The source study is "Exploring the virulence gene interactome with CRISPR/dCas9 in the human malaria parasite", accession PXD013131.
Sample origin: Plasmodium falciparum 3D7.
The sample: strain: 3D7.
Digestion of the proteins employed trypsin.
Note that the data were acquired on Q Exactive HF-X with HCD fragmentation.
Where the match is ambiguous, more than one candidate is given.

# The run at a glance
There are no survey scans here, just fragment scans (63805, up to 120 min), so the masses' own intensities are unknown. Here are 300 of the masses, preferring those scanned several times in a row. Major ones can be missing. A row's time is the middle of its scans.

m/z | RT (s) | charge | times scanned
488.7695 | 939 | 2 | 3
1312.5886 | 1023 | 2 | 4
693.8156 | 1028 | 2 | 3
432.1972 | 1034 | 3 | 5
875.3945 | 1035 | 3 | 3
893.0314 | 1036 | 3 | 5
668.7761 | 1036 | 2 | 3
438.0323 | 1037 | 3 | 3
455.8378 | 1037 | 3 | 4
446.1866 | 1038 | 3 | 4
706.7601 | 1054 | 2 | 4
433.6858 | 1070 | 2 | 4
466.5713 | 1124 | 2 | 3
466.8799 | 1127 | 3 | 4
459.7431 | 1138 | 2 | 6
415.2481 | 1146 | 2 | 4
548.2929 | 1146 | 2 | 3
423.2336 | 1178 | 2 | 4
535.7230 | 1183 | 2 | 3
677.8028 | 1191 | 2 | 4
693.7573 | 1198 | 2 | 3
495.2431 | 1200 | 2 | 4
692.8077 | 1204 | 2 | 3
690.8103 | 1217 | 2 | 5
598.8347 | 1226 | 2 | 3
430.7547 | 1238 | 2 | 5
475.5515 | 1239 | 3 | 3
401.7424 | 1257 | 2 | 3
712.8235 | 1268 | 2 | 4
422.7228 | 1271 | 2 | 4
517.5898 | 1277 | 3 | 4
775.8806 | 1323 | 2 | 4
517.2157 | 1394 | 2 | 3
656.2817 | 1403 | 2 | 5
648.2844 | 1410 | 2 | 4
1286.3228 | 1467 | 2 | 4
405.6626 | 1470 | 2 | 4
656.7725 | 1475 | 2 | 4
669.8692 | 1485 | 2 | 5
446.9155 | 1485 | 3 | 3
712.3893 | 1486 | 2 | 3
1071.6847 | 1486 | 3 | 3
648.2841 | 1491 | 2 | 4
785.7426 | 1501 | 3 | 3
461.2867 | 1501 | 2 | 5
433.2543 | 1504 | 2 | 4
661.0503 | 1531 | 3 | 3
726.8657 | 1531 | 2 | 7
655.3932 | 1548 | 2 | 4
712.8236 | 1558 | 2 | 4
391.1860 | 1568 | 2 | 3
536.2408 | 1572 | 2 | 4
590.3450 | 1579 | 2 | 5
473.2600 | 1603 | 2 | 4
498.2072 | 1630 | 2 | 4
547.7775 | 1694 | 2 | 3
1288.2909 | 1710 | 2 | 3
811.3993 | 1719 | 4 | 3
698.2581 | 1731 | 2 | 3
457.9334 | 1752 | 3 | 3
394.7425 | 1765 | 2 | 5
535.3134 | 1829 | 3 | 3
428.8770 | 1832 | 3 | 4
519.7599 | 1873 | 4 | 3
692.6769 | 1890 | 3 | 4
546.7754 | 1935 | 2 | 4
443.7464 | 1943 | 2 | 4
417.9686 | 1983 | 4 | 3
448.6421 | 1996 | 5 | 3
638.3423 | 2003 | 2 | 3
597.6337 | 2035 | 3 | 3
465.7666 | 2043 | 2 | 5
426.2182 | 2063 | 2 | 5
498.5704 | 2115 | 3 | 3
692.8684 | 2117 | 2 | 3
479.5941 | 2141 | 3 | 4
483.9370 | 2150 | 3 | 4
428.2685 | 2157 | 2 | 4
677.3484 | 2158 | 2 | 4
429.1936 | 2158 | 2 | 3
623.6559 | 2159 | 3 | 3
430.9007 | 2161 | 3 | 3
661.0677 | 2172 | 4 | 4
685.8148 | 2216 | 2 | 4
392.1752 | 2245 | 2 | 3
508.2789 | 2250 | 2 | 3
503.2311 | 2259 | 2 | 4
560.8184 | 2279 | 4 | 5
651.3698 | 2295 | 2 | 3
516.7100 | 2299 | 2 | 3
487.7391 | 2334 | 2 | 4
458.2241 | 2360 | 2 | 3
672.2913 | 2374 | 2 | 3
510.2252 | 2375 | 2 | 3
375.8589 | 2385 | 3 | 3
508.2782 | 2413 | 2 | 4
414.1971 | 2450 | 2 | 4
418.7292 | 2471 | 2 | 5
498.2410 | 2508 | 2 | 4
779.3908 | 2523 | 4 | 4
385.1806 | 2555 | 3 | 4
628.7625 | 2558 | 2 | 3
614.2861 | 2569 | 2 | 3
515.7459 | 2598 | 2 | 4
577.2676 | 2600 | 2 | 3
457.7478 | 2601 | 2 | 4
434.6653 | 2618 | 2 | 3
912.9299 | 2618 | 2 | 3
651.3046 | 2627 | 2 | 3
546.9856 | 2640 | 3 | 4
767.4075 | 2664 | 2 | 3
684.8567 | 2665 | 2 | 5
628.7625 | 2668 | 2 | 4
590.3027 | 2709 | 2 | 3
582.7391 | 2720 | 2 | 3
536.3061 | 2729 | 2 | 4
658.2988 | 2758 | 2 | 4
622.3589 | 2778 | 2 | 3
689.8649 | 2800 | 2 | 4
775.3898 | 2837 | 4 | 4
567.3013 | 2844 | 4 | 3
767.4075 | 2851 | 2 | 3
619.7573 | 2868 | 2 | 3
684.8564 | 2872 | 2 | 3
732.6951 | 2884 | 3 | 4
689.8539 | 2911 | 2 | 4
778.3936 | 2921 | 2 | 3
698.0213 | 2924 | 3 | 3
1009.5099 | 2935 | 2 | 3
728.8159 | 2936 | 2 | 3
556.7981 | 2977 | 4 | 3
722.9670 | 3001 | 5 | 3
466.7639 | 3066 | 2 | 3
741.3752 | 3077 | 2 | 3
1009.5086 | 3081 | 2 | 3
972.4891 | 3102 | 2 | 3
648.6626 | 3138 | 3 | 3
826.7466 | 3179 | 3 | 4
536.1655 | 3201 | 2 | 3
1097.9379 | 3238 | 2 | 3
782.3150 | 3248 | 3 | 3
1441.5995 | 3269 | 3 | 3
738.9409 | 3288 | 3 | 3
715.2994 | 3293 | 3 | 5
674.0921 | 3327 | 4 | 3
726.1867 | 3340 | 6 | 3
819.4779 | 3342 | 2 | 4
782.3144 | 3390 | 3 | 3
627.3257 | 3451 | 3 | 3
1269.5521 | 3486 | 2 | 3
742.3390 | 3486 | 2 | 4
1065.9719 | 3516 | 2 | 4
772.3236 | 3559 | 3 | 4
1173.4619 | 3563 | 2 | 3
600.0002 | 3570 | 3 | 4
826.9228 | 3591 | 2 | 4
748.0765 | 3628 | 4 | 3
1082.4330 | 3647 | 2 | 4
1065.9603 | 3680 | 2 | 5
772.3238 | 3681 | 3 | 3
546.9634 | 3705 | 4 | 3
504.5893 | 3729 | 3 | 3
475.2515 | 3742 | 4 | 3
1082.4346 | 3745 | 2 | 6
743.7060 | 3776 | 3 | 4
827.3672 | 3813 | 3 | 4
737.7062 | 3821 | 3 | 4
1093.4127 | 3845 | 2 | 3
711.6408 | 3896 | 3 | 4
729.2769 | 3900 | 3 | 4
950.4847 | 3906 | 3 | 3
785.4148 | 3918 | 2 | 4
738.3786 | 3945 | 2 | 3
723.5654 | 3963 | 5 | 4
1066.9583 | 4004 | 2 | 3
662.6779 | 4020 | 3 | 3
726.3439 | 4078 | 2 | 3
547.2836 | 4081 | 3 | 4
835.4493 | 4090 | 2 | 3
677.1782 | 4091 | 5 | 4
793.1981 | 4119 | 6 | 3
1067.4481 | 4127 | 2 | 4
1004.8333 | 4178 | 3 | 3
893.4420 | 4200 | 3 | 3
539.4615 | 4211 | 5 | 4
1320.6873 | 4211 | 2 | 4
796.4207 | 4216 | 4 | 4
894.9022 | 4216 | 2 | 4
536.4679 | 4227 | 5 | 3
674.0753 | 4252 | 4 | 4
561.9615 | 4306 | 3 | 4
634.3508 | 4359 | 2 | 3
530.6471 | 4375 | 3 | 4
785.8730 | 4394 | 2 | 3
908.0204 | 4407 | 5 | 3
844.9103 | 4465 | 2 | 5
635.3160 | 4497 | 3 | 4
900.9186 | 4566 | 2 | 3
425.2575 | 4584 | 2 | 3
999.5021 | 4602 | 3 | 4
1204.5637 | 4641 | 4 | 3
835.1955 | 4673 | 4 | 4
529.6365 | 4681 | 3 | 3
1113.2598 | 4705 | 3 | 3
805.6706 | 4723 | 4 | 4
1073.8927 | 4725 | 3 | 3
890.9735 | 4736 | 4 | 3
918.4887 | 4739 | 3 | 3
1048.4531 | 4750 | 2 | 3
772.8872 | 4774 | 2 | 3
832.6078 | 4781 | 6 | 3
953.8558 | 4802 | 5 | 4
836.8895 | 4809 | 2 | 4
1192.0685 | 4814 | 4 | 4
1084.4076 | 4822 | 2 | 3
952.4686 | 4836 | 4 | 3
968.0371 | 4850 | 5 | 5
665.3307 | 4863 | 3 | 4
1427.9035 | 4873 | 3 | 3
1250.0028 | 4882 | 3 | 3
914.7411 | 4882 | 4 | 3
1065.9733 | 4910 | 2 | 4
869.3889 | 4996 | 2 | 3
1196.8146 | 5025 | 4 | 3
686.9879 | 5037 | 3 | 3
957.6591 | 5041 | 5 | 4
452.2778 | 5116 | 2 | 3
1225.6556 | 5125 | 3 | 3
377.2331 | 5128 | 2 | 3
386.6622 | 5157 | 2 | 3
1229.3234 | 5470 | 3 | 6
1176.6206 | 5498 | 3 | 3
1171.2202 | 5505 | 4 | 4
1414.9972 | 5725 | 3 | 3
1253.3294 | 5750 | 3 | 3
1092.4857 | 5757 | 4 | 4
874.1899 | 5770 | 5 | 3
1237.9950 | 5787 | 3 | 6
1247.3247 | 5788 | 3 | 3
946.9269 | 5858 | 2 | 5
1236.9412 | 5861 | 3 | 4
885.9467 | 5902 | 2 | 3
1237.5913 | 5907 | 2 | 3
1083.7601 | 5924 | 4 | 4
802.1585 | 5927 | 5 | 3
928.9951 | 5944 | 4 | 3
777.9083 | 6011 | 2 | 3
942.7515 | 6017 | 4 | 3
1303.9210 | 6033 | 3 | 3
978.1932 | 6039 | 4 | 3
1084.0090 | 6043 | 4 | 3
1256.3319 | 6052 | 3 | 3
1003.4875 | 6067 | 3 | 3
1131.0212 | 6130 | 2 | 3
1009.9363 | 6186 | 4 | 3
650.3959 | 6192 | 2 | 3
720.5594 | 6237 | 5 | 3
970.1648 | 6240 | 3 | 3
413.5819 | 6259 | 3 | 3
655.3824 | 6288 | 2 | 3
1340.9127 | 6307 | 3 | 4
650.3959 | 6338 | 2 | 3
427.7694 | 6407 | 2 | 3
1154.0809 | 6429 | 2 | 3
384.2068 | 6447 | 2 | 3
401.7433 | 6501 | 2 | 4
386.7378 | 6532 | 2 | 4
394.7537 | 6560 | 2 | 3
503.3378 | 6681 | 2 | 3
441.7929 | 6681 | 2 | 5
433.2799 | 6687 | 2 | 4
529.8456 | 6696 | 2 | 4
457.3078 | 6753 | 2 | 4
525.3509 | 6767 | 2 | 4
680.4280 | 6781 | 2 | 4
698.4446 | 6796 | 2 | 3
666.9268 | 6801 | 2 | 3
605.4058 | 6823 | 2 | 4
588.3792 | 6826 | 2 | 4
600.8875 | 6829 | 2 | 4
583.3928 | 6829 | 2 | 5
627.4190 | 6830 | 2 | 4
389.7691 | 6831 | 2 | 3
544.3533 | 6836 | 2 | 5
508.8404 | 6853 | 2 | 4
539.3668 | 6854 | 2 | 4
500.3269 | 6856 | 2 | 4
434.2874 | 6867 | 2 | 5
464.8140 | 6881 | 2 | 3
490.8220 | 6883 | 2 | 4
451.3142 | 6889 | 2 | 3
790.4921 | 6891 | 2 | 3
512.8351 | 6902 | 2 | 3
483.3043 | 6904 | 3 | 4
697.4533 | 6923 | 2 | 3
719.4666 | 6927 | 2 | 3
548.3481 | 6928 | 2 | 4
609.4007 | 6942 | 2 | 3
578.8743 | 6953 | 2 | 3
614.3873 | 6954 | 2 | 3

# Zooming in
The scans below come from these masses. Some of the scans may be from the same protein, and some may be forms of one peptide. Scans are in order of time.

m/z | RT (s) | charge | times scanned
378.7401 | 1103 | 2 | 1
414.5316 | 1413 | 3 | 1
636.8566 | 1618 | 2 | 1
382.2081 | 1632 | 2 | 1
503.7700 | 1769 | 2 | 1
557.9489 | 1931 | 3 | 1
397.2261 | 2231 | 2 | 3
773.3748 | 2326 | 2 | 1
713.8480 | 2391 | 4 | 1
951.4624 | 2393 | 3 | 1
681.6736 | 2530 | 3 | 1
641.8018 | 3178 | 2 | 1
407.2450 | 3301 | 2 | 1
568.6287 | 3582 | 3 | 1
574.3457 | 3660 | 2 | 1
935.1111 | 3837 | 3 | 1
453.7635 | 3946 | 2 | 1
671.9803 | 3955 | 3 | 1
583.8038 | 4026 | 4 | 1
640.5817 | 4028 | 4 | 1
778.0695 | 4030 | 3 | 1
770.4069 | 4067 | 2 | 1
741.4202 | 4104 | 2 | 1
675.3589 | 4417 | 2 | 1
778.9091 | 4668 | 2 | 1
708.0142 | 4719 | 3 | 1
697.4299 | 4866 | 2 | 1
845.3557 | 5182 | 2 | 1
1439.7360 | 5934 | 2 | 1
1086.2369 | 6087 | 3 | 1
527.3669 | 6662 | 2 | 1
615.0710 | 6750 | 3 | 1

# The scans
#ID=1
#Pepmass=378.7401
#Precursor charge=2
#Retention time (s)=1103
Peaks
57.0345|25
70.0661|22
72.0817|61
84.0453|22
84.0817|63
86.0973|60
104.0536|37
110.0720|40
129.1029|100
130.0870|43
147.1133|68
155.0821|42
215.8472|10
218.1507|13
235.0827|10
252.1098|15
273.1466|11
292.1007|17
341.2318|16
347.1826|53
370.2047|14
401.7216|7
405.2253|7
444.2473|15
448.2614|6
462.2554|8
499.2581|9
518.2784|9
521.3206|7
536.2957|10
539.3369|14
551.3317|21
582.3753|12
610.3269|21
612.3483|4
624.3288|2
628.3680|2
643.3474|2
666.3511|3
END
Marked peaks: 70.0661 -> imm. P, 84.0453 -> imm. Q-17, 84.0817 -> imm. K-17, 129.1029 -> y1-18, 130.0870 -> y1-17, 147.1133 -> y1, 218.1507 -> y2, 521.3206 -> b5-18, 539.3369 -> b5, 628.3680 -> y6
Leading candidate: KGQKPAK
Confidence: high, 90%

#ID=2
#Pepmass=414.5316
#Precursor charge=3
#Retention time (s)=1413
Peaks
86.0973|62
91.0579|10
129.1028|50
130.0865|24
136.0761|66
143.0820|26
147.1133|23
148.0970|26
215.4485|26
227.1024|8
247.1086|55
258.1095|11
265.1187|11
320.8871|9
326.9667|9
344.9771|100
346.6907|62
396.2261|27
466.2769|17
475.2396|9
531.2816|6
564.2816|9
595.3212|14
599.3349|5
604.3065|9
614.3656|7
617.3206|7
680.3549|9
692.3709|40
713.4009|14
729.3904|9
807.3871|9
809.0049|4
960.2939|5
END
Marked peaks: 129.1028 -> y1-18, 130.0865 -> y1-17, 136.0761 -> imm. Y, 147.1133 -> y1, 258.1095 -> internal AAD, 265.1187 -> a2, 346.6907 -> y5^2+, 466.2769 -> y3, 475.2396 -> y8^2+, 595.3212 -> y4, 692.3709 -> y5, 807.3871 -> y6
Leading candidate: EYAADPEYRK
Confidence: very high, 99%

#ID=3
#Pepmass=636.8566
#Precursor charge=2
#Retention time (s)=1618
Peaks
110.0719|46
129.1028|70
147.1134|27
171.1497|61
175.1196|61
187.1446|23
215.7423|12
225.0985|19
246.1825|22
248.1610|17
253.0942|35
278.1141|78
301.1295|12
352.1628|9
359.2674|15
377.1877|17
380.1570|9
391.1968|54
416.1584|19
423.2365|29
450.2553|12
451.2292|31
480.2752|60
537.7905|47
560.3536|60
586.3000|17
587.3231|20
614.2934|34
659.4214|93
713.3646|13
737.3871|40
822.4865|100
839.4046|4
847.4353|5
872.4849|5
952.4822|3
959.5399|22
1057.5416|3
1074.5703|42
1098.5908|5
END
Marked peaks: 110.0719 -> imm. H, 171.1497 -> a2, 175.1196 -> y1, 225.0985 -> internal DH-28, 253.0942 -> internal DH, 301.1295 -> internal HY, 352.1628 -> internal VDH, 416.1584 -> internal DHY, 423.2365 -> a4, 451.2292 -> b4, 480.2752 -> y8^2+, 537.7905 -> y9^2+, 560.3536 -> y5, 586.3000 -> a5, 587.3231 -> y10^2+, 614.2934 -> b5, 659.4214 -> y6, 713.3646 -> b6, 822.4865 -> y7, 839.4046 -> b8-18, 952.4822 -> b9-18, 959.5399 -> y8, 1057.5416 -> y9-17, 1074.5703 -> y9, 1098.5908 -> b10
Leading candidate: VVDHYVGSLKR
Confidence: very high, 99%

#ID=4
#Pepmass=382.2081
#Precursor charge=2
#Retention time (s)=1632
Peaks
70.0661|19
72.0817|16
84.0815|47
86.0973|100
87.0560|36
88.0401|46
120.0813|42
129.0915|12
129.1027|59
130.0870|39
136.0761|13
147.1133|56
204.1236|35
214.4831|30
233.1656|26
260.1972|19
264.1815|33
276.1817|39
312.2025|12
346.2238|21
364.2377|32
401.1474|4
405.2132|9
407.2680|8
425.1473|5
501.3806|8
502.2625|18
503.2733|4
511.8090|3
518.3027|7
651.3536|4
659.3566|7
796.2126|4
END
Marked peaks: none made
Leading candidate: no peptide assigned

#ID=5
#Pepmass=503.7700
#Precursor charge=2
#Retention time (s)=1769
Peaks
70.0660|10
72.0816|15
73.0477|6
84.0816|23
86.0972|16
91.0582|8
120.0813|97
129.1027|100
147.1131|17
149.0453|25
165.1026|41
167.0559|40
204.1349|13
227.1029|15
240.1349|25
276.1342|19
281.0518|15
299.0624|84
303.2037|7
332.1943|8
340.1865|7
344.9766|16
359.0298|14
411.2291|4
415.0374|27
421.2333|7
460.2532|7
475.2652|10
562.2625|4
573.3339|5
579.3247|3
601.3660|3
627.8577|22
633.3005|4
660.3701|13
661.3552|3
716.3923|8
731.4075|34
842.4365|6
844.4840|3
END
Marked peaks: 84.0816 -> imm. K-17, 86.0972 -> imm. L/I, 120.0813 -> imm. F, 129.1027 -> y1-18, 147.1131 -> y1, 276.1342 -> b2, 332.1943 -> y3, 421.2333 -> y8-18^2+, 460.2532 -> y4, 573.3339 -> y5, 660.3701 -> y6, 731.4075 -> y7, 842.4365 -> y8-17
Leading candidate: FQASLQNAK
Confidence: very high, 99%

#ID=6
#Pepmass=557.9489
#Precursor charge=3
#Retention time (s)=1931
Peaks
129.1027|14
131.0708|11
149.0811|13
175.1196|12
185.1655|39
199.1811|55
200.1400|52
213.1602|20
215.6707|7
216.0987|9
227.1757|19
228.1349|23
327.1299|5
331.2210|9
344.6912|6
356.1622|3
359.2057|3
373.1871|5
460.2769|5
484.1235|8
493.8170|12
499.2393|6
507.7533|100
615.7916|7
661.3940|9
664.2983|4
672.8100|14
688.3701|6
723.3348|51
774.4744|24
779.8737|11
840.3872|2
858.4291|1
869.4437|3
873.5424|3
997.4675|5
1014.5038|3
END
Marked peaks: 175.1196 -> y1, 199.1811 -> a2, 216.0987 -> internal TN, 227.1757 -> b2, 327.1299 -> internal DPN, 331.2210 -> y2, 344.6912 -> y5^2+, 499.2393 -> y8-17^2+, 507.7533 -> y8^2+, 615.7916 -> y10^2+, 664.2983 -> y11-17^2+, 672.8100 -> y11^2+, 688.3701 -> y5, 723.3348 -> y12^2+, 779.8737 -> y13^2+, 869.4437 -> b8, 997.4675 -> y8-17, 1014.5038 -> y8
Leading candidate: ILTNTDPNDEVERR
Confidence: very high, 99%

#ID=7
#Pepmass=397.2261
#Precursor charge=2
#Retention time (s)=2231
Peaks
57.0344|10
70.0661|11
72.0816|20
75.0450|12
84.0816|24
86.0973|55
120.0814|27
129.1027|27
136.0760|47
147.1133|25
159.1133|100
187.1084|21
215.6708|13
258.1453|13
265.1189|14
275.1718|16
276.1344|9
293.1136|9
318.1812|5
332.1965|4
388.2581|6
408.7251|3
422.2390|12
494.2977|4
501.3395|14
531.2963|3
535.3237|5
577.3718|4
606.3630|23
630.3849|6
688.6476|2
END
Marked peaks: 84.0816 -> imm. K-17, 86.0973 -> imm. L/I, 129.1027 -> y1-18, 136.0760 -> imm. Y, 147.1133 -> y1, 258.1453 -> y3-17, 265.1189 -> a2, 275.1718 -> y3, 293.1136 -> b2, 388.2581 -> y4, 501.3395 -> y5, 630.3849 -> y6
Leading candidate: YEILGAK
Confidence: very high, 99%

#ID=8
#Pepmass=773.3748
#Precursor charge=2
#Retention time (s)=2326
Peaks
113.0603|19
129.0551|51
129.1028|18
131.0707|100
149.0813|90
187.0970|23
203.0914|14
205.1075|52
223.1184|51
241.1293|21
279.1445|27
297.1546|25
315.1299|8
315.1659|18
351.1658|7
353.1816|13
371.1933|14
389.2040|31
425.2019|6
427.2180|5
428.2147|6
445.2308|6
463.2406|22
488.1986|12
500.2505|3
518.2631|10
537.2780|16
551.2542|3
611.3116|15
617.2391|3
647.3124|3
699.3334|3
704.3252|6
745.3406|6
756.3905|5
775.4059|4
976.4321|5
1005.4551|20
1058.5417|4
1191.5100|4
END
Marked peaks: 488.1986 -> y4, 617.2391 -> y5, 745.3406 -> y6, 1005.4551 -> y8, 1058.5417 -> b9, 1191.5100 -> y10
Leading candidate: ILQGEPYKEPENE
Confidence: high, 90%

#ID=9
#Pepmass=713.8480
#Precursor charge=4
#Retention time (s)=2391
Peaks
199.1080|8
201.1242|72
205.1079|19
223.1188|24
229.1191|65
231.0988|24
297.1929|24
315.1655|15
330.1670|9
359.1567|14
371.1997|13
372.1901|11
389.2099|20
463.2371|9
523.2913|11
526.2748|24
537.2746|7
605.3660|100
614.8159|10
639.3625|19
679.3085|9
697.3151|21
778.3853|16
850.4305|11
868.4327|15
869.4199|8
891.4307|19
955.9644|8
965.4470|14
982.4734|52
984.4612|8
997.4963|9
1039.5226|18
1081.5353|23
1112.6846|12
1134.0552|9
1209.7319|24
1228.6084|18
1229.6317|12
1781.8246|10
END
Marked peaks: 199.1080 -> internal TP, 201.1242 -> a2, 229.1191 -> b2, 231.0988 -> internal ET, 297.1929 -> internal PAK, 330.1670 -> b3, 359.1567 -> internal TEQ, 372.1901 -> y3-17, 389.2099 -> y3, 523.2913 -> internal PAKPE, 526.2748 -> y4, 614.8159 -> y10^2+, 639.3625 -> y5, 778.3853 -> y13^2+, 850.4305 -> y7-18, 868.4327 -> y7, 891.4307 -> y15^2+, 965.4470 -> y8-17, 982.4734 -> y8, 984.4612 -> b18-17^2+, 1039.5226 -> y18^2+, 1081.5353 -> y9, 1228.6084 -> y10, 1781.8246 -> y15
Leading candidate: VETEQSTPAKPEPTEFVNNDIHQNK
Confidence: very high, 99%

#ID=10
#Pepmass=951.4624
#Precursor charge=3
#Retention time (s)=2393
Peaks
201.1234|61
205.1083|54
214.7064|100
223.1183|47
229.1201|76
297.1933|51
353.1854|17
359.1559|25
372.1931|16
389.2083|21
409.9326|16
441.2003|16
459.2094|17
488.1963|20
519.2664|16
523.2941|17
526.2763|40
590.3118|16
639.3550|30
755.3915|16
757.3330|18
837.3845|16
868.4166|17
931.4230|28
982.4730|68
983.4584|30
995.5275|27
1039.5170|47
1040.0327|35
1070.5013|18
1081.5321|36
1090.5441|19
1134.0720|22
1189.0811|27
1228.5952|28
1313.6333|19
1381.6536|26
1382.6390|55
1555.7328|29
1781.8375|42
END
Same neutral mass as scan 9, in a different charge state and at about the same time. The peaks in common include that scan's y4, y5, y7, y8, y9, y10, y15 and y18^2+.
Marked peaks: 201.1234 -> a2, 229.1201 -> b2, 297.1933 -> internal PAK, 359.1559 -> internal TEQ, 372.1931 -> y3-17, 389.2083 -> y3, 441.2003 -> b4-18, 459.2094 -> b4, 488.1963 -> internal ETEQ, 526.2763 -> y4, 639.3550 -> y5, 757.3330 -> b7-18, 868.4166 -> y7, 982.4730 -> y8, 1039.5170 -> y18^2+, 1081.5321 -> y9, 1189.0811 -> y21-17^2+, 1228.5952 -> y10, 1555.7328 -> y13, 1781.8375 -> y15
Leading candidate: VETEQSTPAKPEPTEFVNNDIHQNK
Confidence: very high, 99%

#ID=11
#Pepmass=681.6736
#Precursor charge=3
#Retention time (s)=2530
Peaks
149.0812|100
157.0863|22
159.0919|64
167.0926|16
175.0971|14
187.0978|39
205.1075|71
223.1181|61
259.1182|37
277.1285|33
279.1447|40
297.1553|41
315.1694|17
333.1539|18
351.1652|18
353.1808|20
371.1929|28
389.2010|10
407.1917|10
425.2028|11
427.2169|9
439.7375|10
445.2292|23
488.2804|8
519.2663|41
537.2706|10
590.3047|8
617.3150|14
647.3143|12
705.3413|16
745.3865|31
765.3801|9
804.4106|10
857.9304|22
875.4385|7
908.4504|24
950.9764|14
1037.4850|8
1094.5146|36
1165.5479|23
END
Marked peaks: 159.0919 -> imm. W, 488.2804 -> y4, 617.3150 -> y5, 705.3413 -> b15-17^2+, 745.3865 -> y7, 765.3801 -> y15^2+, 857.9304 -> y17^2+, 908.4504 -> y8, 950.9764 -> y18^2+, 1037.4850 -> y9
Leading candidate: AAWGKVGGHAAEYGAEALER
Confidence: high, 90%

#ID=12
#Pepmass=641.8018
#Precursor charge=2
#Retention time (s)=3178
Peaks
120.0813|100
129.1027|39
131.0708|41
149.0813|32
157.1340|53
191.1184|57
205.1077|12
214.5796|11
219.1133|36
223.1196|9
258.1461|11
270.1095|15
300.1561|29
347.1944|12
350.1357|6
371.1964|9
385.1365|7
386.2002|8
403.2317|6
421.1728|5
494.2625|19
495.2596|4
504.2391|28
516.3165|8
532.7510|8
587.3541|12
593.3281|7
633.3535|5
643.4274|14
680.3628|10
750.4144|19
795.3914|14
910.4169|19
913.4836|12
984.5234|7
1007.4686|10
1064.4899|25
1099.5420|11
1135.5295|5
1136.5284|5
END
Marked peaks: 120.0813 -> imm. F, 129.1027 -> y1-18, 191.1184 -> a2, 219.1133 -> b2, 258.1461 -> y2-18, 270.1095 -> internal GPD, 347.1944 -> y3, 385.1365 -> internal GPDD, 494.2625 -> y4, 504.2391 -> y9^2+, 532.7510 -> y10^2+, 593.3281 -> y5, 680.3628 -> y6, 795.3914 -> y7, 910.4169 -> y8, 1007.4686 -> y9, 1064.4899 -> y10, 1135.5295 -> y11, 1136.5284 -> y11 13C
Leading candidate: FAGPDDSVFAEK
Confidence: very high, 99%

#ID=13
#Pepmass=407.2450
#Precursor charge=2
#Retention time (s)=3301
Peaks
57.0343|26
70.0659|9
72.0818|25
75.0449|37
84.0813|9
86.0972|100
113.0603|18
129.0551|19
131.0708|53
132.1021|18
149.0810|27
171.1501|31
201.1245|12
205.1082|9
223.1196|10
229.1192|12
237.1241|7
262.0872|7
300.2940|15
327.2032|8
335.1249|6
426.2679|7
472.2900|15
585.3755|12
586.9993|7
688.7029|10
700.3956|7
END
Marked peaks: 70.0659 -> imm. P, 86.0972 -> imm. L/I, 201.1245 -> a2, 229.1192 -> b2, 472.2900 -> y4, 585.3755 -> y5, 700.3956 -> y6
Leading candidate: LDISLPR
Confidence: high, 90%

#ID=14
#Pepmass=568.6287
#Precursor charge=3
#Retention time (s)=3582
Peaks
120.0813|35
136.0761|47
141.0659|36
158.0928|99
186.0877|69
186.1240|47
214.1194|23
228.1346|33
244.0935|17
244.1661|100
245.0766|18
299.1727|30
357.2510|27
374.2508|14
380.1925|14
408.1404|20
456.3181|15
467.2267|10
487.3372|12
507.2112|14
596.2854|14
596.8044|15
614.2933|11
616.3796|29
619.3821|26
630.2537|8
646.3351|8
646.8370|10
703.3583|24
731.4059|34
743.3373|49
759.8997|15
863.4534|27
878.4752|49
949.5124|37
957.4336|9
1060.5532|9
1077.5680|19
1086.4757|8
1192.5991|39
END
Marked peaks: 120.0813 -> imm. F, 158.0928 -> a2, 186.0877 -> b2, 186.1240 -> internal NV-28, 214.1194 -> internal NV, 228.1346 -> internal IN, 244.0935 -> internal DQ, 245.0766 -> internal DE, 299.1727 -> b3, 374.2508 -> y3, 487.3372 -> y4, 596.8044 -> y10^2+, 616.3796 -> y5, 646.3351 -> y11^2+, 646.8370 -> y11^2+ 13C, 703.3583 -> y12^2+, 731.4059 -> y6, 759.8997 -> y13^2+, 878.4752 -> y7, 949.5124 -> y8, 1060.5532 -> y9-17, 1077.5680 -> y9, 1192.5991 -> y10
Leading candidate: NAINVDQAFDEIARK
Confidence: very high, 99%

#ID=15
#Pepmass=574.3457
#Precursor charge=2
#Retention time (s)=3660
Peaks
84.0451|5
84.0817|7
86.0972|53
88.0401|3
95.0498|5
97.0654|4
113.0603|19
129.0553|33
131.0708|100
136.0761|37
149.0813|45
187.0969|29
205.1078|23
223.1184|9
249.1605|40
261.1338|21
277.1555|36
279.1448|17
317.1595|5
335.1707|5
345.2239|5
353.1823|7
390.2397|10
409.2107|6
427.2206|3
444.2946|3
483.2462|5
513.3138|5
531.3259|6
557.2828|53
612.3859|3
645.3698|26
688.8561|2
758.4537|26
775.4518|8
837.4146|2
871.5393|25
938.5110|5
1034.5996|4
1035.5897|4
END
Marked peaks: 86.0972 -> imm. L/I, 136.0761 -> imm. Y, 249.1605 -> a2, 277.1555 -> b2, 345.2239 -> y3, 390.2397 -> b3, 444.2946 -> y4, 513.3138 -> y5-18, 531.3259 -> y5, 645.3698 -> y6, 758.4537 -> y7, 871.5393 -> y8, 1034.5996 -> y9
Leading candidate: LYLINSVAVR
Confidence: very high, 99%

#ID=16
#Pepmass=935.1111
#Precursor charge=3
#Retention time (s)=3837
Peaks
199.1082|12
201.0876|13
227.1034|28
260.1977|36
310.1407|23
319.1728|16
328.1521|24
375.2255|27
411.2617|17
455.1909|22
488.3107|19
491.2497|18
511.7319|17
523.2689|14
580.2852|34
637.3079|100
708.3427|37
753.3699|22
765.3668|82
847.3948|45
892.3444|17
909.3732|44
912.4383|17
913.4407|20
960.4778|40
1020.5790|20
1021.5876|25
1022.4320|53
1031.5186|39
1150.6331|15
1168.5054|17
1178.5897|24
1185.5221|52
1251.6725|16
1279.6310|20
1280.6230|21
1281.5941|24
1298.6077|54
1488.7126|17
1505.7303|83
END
Marked peaks: 199.1082 -> internal PE-28, 227.1034 -> internal PE, 310.1407 -> internal PET-18, 328.1521 -> internal PET, 455.1909 -> b7^2+, 491.2497 -> y4, 511.7319 -> b8^2+, 753.3699 -> y13^2+, 847.3948 -> y7, 892.3444 -> b7-17, 909.3732 -> b7, 960.4778 -> y8, 1031.5186 -> y9, 1168.5054 -> b9-17, 1178.5897 -> y10, 1185.5221 -> b9, 1279.6310 -> y11, 1298.6077 -> b10, 1488.7126 -> y13-17, 1505.7303 -> y13
Leading candidate: QEHQEEQIYLPETFALNNQSEQK
Confidence: high, 90%

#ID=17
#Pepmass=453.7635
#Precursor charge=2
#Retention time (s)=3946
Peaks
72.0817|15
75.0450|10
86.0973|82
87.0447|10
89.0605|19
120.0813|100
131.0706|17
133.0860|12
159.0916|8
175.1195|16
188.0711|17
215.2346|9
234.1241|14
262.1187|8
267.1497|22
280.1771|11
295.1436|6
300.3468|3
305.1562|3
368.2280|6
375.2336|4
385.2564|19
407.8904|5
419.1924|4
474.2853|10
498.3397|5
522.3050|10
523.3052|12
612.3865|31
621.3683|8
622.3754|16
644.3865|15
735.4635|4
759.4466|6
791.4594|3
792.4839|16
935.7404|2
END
Marked peaks: 86.0973 -> imm. L/I, 120.0813 -> imm. F, 175.1195 -> y1, 234.1241 -> internal FN-28, 262.1187 -> internal FN, 267.1497 -> a2, 295.1436 -> b2, 368.2280 -> y3-17, 385.2564 -> y3, 498.3397 -> y4, 612.3865 -> y5, 759.4466 -> y6
Leading candidate: FFNIPLR
Confidence: very high, 99%

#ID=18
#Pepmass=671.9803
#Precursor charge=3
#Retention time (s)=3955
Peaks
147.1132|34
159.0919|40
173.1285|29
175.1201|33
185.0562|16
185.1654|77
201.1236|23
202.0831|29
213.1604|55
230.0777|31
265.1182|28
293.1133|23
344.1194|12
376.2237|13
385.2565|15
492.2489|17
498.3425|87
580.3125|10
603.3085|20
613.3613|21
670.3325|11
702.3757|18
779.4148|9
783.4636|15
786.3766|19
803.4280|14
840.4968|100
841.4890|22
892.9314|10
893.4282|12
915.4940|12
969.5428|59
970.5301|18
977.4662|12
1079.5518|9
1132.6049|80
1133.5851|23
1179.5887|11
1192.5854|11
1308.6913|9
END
Marked peaks: 147.1132 -> y1, 202.0831 -> a2, 230.0777 -> b2, 344.1194 -> b4, 492.2489 -> y4, 670.3325 -> y11^2+, 786.3766 -> y13^2+, 892.9314 -> y16^2+, 893.4282 -> y16^2+ 13C, 977.4662 -> y8, 1192.5854 -> y10
Leading candidate: NDGGVTMFSKDQLEDMVK
Confidence: high, 90%

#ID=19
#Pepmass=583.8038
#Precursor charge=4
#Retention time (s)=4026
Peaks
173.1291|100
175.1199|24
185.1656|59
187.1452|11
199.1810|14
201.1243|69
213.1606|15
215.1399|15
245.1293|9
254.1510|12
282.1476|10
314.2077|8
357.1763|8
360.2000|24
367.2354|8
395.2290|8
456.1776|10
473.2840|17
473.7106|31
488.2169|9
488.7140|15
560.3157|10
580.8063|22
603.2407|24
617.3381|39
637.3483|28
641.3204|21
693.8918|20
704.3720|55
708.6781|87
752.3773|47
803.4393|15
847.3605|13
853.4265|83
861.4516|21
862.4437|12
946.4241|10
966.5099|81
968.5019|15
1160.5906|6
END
Marked peaks: 175.1199 -> y1, 456.1776 -> b4, 580.8063 -> y10^2+, 603.2407 -> b5, 637.3483 -> y11^2+, 693.8918 -> y12^2+, 847.3605 -> b7, 861.4516 -> y7, 946.4241 -> b8, 1160.5906 -> y10
Leading candidate: DPENFPFVIIGNKVDETNKR
Confidence: high, 90%

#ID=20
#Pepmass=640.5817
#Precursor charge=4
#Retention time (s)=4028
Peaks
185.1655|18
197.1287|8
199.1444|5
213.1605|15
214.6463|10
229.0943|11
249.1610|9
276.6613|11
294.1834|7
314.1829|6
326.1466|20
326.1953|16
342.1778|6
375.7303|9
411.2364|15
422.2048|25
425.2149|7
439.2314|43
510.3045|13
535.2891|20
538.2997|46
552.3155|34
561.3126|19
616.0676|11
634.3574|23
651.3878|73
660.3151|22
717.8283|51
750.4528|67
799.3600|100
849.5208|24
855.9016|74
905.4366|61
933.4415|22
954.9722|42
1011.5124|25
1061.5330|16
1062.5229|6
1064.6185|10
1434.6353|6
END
Marked peaks: 185.1655 -> internal LV-28, 197.1287 -> b2, 199.1444 -> internal VV, 213.1605 -> internal LV, 229.0943 -> internal GGN, 326.1466 -> internal PGGN, 342.1778 -> internal GGNI, 425.2149 -> b5, 439.2314 -> internal PGGNI, 510.3045 -> a6, 538.2997 -> b6, 552.3155 -> internal PGGNIL, 561.3126 -> y5, 634.3574 -> b7-17, 651.3878 -> b7, 660.3151 -> y11^2+, 717.8283 -> y12^2+, 750.4528 -> b8, 799.3600 -> y13^2+, 849.5208 -> b9, 855.9016 -> y14^2+, 905.4366 -> y15^2+, 933.4415 -> y8, 954.9722 -> y16^2+, 1011.5124 -> y17^2+, 1061.5330 -> y9
Leading candidate: VPGGNILVVLYDEEKEQDRGNSK
Confidence: very high, 98%

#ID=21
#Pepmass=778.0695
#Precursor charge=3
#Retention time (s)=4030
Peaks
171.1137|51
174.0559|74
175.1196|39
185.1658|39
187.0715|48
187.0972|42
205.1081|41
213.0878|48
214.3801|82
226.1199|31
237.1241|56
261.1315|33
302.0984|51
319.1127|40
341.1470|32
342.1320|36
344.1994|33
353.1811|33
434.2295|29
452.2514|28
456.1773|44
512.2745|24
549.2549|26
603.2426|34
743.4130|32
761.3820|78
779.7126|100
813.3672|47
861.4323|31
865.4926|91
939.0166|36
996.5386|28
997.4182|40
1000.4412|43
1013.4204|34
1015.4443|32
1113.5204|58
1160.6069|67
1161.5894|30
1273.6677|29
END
Same neutral mass as scan 19, at another charge and at about the same time. Shared peaks include scan 19's b4, b5, y1, y7 and y10.
Marked peaks: 175.1196 -> y1, 213.0878 -> b2, 341.1470 -> internal PEN, 342.1320 -> b3, 344.1994 -> internal PFV, 456.1773 -> b4, 603.2426 -> b5, 743.4130 -> y13^2+, 861.4323 -> y7, 865.4926 -> y15^2+, 939.0166 -> y16^2+, 1160.6069 -> y10, 1273.6677 -> y11
Leading candidate: DPENFPFVIIGNKVDETNKR
Confidence: high, 90%

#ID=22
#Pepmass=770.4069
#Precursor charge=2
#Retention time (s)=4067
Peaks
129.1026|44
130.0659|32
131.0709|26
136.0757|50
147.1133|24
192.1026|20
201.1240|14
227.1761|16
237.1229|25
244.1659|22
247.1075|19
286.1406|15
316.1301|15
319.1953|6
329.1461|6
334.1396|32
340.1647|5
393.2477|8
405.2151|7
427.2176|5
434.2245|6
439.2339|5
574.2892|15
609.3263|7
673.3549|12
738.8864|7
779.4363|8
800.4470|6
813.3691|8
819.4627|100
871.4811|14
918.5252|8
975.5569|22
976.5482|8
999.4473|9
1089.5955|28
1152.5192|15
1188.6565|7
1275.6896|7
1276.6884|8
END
Marked peaks: 129.1026 -> y1-18, 136.0757 -> imm. Y, 147.1133 -> y1, 201.1240 -> internal LS, 237.1229 -> a2, 247.1075 -> b2-18, 334.1396 -> b3-18, 393.2477 -> y3, 427.2176 -> internal PLSE, 574.2892 -> internal PLSEF, 609.3263 -> y5, 673.3549 -> internal PLSEFV, 819.4627 -> y7, 918.5252 -> y8, 975.5569 -> y9, 1089.5955 -> y10, 1188.6565 -> y11, 1275.6896 -> y12, 1276.6884 -> y12 13C
Leading candidate: YTSVNGVPLSEFVK
Confidence: very high, 99%

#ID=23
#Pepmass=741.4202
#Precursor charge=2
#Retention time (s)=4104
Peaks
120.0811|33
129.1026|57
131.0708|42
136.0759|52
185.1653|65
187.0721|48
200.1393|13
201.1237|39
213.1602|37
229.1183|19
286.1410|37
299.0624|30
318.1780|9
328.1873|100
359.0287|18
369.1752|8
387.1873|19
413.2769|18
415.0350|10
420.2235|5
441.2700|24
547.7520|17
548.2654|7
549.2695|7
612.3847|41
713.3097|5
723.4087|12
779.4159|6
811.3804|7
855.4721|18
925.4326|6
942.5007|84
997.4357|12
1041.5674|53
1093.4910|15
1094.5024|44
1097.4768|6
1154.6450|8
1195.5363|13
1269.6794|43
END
Marked peaks: 185.1653 -> a2, 201.1237 -> internal ID-28, 213.1602 -> b2, 229.1183 -> internal ID, 328.1873 -> b3, 413.2769 -> a4, 441.2700 -> b4, 612.3847 -> y5, 723.4087 -> b7-18, 855.4721 -> y7, 942.5007 -> y8, 1041.5674 -> y9, 1154.6450 -> y10, 1269.6794 -> y11
Leading candidate: VIDIVSNEPNLLR
Confidence: very high, 99%

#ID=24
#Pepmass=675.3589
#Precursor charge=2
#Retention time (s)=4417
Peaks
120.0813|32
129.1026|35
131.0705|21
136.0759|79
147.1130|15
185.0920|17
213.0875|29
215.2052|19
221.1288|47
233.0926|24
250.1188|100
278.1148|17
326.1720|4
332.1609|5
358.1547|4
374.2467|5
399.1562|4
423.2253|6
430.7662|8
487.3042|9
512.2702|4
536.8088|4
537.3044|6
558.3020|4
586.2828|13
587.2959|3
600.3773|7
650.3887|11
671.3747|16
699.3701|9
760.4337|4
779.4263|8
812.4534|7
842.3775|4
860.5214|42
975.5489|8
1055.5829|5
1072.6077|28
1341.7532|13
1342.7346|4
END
Marked peaks: 129.1026 -> y1-18, 136.0759 -> imm. Y, 147.1130 -> y1, 185.0920 -> internal PD-28, 213.0875 -> internal PD, 250.1188 -> a2, 278.1148 -> b2, 326.1720 -> internal DPL, 374.2467 -> y3, 423.2253 -> internal PDPL, 430.7662 -> y7^2+, 536.8088 -> y9^2+, 600.3773 -> internal PLYIL, 650.3887 -> y5, 699.3701 -> internal PDPLYI, 860.5214 -> y7, 975.5489 -> y8, 1055.5829 -> y9-17, 1072.6077 -> y9
Leading candidate: NYPDPLYILNK
Confidence: very high, 98%

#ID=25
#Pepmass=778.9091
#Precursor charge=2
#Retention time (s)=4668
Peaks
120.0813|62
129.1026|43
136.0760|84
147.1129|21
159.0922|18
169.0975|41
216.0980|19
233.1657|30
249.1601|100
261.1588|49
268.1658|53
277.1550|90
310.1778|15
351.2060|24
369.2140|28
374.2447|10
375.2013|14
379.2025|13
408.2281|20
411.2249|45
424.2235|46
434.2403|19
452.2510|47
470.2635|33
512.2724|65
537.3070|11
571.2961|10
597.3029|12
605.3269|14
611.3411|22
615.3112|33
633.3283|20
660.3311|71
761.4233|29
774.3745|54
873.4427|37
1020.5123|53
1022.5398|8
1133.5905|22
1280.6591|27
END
Marked peaks: 120.0813 -> imm. F, 129.1026 -> y1-18, 136.0760 -> imm. Y, 147.1129 -> y1, 249.1601 -> a2, 261.1588 -> y2, 277.1550 -> b2, 374.2447 -> internal IFL, 375.2013 -> y4, 408.2281 -> internal FLF, 424.2235 -> b3, 537.3070 -> b4, 660.3311 -> y7, 774.3745 -> y8, 873.4427 -> y9, 1020.5123 -> y10, 1133.5905 -> y11, 1280.6591 -> y12
Leading candidate: YIFLFVNPTSGGNK
Confidence: very high, 99%

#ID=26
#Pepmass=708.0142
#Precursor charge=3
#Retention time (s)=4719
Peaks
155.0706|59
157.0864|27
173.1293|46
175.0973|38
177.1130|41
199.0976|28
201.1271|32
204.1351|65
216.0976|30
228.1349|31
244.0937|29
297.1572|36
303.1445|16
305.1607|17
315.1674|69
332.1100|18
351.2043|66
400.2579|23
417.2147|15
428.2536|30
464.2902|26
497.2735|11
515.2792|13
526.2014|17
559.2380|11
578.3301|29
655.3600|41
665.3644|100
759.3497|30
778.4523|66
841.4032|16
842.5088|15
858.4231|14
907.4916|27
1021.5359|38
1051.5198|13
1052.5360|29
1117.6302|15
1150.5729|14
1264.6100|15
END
Marked peaks: 173.1293 -> a2, 201.1271 -> b2, 204.1351 -> y2, 216.0976 -> internal TN, 228.1349 -> internal NL, 244.0937 -> internal NE, 297.1572 -> b3-18, 315.1674 -> b3, 332.1100 -> internal SED, 351.2043 -> y3, 400.2579 -> a4, 428.2536 -> b4, 464.2902 -> y4, 497.2735 -> b5-18, 515.2792 -> b5, 578.3301 -> y5, 665.3644 -> y6, 759.3497 -> b7, 778.4523 -> y7, 841.4032 -> b8-17, 858.4231 -> b8, 907.4916 -> y8, 1021.5359 -> y9, 1150.5729 -> y10, 1264.6100 -> y11
Leading candidate: VTNLSEDVNENELSNLFGK
Confidence: very high, 99%

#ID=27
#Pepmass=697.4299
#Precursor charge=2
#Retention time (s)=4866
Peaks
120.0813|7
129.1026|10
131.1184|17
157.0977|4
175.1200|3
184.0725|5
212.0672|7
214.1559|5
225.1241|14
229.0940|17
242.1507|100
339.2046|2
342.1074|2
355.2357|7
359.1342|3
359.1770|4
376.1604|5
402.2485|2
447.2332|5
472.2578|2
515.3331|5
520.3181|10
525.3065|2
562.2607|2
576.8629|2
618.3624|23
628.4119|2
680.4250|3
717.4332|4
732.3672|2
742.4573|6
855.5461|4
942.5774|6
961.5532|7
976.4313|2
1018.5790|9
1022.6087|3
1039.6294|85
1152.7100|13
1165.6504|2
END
Marked peaks: 175.1200 -> y1, 214.1559 -> a2, 225.1241 -> b2-17, 242.1507 -> b2, 339.2046 -> internal QIP, 355.2357 -> b3, 402.2485 -> y3, 515.3331 -> y4, 520.3181 -> y9^2+, 525.3065 -> internal PSLNI, 576.8629 -> y10^2+, 628.4119 -> y5, 742.4573 -> y6, 855.5461 -> y7, 942.5774 -> y8, 1022.6087 -> y9-17, 1039.6294 -> y9, 1152.7100 -> y10
Leading candidate: LQIPSLNIIQVR
Confidence: very high, 99%

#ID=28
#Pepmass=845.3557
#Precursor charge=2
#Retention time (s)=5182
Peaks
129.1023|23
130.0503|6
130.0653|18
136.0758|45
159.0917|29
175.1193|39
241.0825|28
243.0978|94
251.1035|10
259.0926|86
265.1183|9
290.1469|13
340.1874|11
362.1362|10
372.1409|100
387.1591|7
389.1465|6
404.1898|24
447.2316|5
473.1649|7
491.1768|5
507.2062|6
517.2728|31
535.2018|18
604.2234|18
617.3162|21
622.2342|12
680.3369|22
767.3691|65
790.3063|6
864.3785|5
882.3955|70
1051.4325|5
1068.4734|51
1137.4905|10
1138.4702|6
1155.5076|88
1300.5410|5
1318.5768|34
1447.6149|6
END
Marked peaks: 136.0758 -> imm. Y, 159.0917 -> imm. W, 175.1193 -> y1, 241.0825 -> internal EE-18, 243.0978 -> b2, 251.1035 -> internal YS, 259.0926 -> internal EE, 290.1469 -> y2, 372.1409 -> b3, 387.1591 -> y3-17, 389.1465 -> internal SWD, 404.1898 -> y3, 507.2062 -> a4, 517.2728 -> y4, 535.2018 -> b4, 604.2234 -> b5-18, 622.2342 -> b5, 680.3369 -> y5, 767.3691 -> y6, 790.3063 -> b6-18, 864.3785 -> y7-18, 882.3955 -> y7, 1068.4734 -> y8, 1137.4905 -> y9-18, 1155.5076 -> y9, 1318.5768 -> y10, 1447.6149 -> y11
Leading candidate: [Acetyl]-AEEYSWDSYLNDR
Confidence: very high, 99%

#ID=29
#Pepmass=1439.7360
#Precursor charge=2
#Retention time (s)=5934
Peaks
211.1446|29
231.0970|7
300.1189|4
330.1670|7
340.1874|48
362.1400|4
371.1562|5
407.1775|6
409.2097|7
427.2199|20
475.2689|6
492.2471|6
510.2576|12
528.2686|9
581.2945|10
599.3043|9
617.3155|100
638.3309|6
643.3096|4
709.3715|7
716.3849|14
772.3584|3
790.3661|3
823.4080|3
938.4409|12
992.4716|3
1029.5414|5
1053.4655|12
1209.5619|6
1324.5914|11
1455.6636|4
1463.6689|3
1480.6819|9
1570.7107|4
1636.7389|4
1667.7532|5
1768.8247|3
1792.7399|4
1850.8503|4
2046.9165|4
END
Marked peaks: 643.3096 -> b6, 1029.5414 -> y10
Leading candidate: TINEGQTILVVFNEGYAPDGVWLGGTK
Confidence: low, 60%

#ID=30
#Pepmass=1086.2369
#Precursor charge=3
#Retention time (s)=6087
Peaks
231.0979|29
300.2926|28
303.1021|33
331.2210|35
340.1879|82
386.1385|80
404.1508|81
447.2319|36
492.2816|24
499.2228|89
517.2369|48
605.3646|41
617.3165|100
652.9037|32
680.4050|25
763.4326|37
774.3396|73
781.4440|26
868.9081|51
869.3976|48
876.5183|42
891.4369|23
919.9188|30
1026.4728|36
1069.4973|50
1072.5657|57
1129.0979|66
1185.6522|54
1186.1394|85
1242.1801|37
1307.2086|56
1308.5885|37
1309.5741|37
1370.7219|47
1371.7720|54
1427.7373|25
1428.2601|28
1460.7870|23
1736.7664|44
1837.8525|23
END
Marked peaks: 231.0979 -> internal ET, 303.1021 -> b2, 331.2210 -> y2, 386.1385 -> b3-18, 404.1508 -> b3, 499.2228 -> b4-18, 517.2369 -> b4, 774.3396 -> b6, 869.3976 -> b7-18, 1072.5657 -> y19^2+, 1129.0979 -> y20^2+, 1185.6522 -> y21^2+, 1242.1801 -> y22^2+, 1370.7219 -> y24^2+
Leading candidate: [Acetyl]-METIQELILSEENKTNIAVLNLGTNDRR
Confidence: high, 90%

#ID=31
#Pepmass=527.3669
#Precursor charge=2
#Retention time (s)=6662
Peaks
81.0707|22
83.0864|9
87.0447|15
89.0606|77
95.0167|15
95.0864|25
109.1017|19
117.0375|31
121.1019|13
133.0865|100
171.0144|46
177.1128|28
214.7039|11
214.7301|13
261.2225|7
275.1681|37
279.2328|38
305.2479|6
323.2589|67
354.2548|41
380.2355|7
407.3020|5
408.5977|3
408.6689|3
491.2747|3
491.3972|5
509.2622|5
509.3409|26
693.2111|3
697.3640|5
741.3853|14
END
Marked peaks: none made
Leading candidate: no confident match

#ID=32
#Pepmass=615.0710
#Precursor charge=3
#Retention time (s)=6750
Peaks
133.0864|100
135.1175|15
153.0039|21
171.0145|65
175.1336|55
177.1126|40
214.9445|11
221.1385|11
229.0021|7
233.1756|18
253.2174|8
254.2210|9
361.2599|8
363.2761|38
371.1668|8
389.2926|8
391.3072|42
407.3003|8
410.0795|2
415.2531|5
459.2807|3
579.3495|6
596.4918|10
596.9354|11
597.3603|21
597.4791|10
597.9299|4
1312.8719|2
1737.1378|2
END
Marked peaks: none made
Leading candidate: unidentified

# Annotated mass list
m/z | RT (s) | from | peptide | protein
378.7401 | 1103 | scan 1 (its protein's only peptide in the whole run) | KGQKPAK | Erythrocyte membrane protein 1, PfEMP1 (Q8IIZ6) (rests on one peptide)
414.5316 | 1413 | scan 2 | EYAADPEYRK | GBP130
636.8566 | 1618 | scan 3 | VVDHYVGSLKR | Uncharacterized protein (Q8I490)
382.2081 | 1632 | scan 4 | unknown | -
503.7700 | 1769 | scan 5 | FQASLQNAK | Small exported membrane protein 1 (Q8IC43)
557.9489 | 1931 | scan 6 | ILTNTDPNDEVERR | GBP130
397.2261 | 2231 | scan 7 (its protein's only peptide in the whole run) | YEILGAK | ATP-dependent zinc metalloprotease FTSH, putative (Q8IIH1) (rests on one peptide)
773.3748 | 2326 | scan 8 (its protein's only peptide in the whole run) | ILQGEPYKEPENE | Uncharacterized protein (Q8IBC0) (rests on one peptide)
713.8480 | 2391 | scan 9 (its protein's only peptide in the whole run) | VETEQSTPAKPEPTEFVNNDIHQNK | CBP2 (rests on one peptide)
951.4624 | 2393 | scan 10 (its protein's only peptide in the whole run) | VETEQSTPAKPEPTEFVNNDIHQNK | CBP2 (rests on one peptide)
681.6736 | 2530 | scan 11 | AAWGKVGGHAAEYGAEALER | HBA of Bos taurus (or a close relative), a contaminant
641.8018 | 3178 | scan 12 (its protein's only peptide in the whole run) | FAGPDDSVFAEK | Gamete release protein, putative (Q8IAP7) (rests on one peptide)
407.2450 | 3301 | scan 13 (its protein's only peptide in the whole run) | LDISLPR | WD repeat-containing protein, putative (Q8I5H3) (rests on one peptide)
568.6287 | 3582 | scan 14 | NAINVDQAFDEIARK | Ras-related protein RAB7 (C0H516)
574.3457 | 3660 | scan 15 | LYLINSVAVR | isoleucine--tRNA ligase (Q8IDZ9)
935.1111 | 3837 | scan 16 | QEHQEEQIYLPETFALNNQSEQK | Ras-related protein RAB7 (C0H516)
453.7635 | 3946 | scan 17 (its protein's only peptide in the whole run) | FFNIPLR | Asparagine-rich protein, putative (Q8I5A3) (rests on one peptide)
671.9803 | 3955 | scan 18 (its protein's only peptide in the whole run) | NDGGVTMFSKDQLEDMVK | Translocon component PTEX150 (Q8ILA1) (rests on one peptide)
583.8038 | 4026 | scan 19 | DPENFPFVIIGNKVDETNKR | Ras-related protein RAB7 (C0H516)
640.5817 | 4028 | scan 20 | VPGGNILVVLYDEEKEQDRGNSK | Pfn
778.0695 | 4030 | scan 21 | DPENFPFVIIGNKVDETNKR | Ras-related protein RAB7 (C0H516)
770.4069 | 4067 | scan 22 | YTSVNGVPLSEFVK | L-lactate dehydrogenase (C6KT25)
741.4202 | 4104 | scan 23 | VIDIVSNEPNLLR | Serine/threonine-protein phosphatase (Q8IAM8)
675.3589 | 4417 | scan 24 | NYPDPLYILNK | isoleucine--tRNA ligase (Q8IDZ9)
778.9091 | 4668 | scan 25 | YIFLFVNPTSGGNK | Diacylglycerol kinase (Q8IKC5)
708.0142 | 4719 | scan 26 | VTNLSEDVNENELSNLFGK | Eukaryotic translation initiation factor 3 subunit G (Q8IAZ3)
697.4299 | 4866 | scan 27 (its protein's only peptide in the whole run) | LQIPSLNIIQVR | PDX2 (rests on one peptide)
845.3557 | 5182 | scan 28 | [Acetyl]-AEEYSWDSYLNDR | Pfn
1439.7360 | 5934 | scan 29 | TINEGQTILVVFNEGYAPDGVWLGGTK (uncertain) | Pfn, if the peptide is right
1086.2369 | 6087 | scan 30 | [Acetyl]-METIQELILSEENKTNIAVLNLGTNDRR | Hydroxymethyldihydropterin pyrophosphokinase-dihydropteroate synthase (Q8IAU3)
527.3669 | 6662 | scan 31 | unknown | -
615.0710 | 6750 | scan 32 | unknown | -

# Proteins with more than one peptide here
- Scans 2 and 6: 2 peptides of Glycophorin-binding protein 130 (GBP130, Q8I6U8). These scans cover residues 238-247 and 255-268 of its 824 residues.
- Scans 14, 16, 19 and 21: 3 peptides of Ras-related protein RAB7 (PF3D7_0903200, C0H516). These scans cover residues 114-133, 159-173 and 177-199 of its 206 residues.
- Scans 15 and 24: 2 peptides of isoleucine--tRNA ligase (PF3D7_1332900, Q8IDZ9). These scans cover residues 790-800 and 808-817 of its 1272 residues.
- Scans 20 and 28: 2 peptides of Profilin (Pfn, Q8I2J4). These scans cover residues 2-14 and 134-156 of its 171 residues. Scan 29 may belong here too.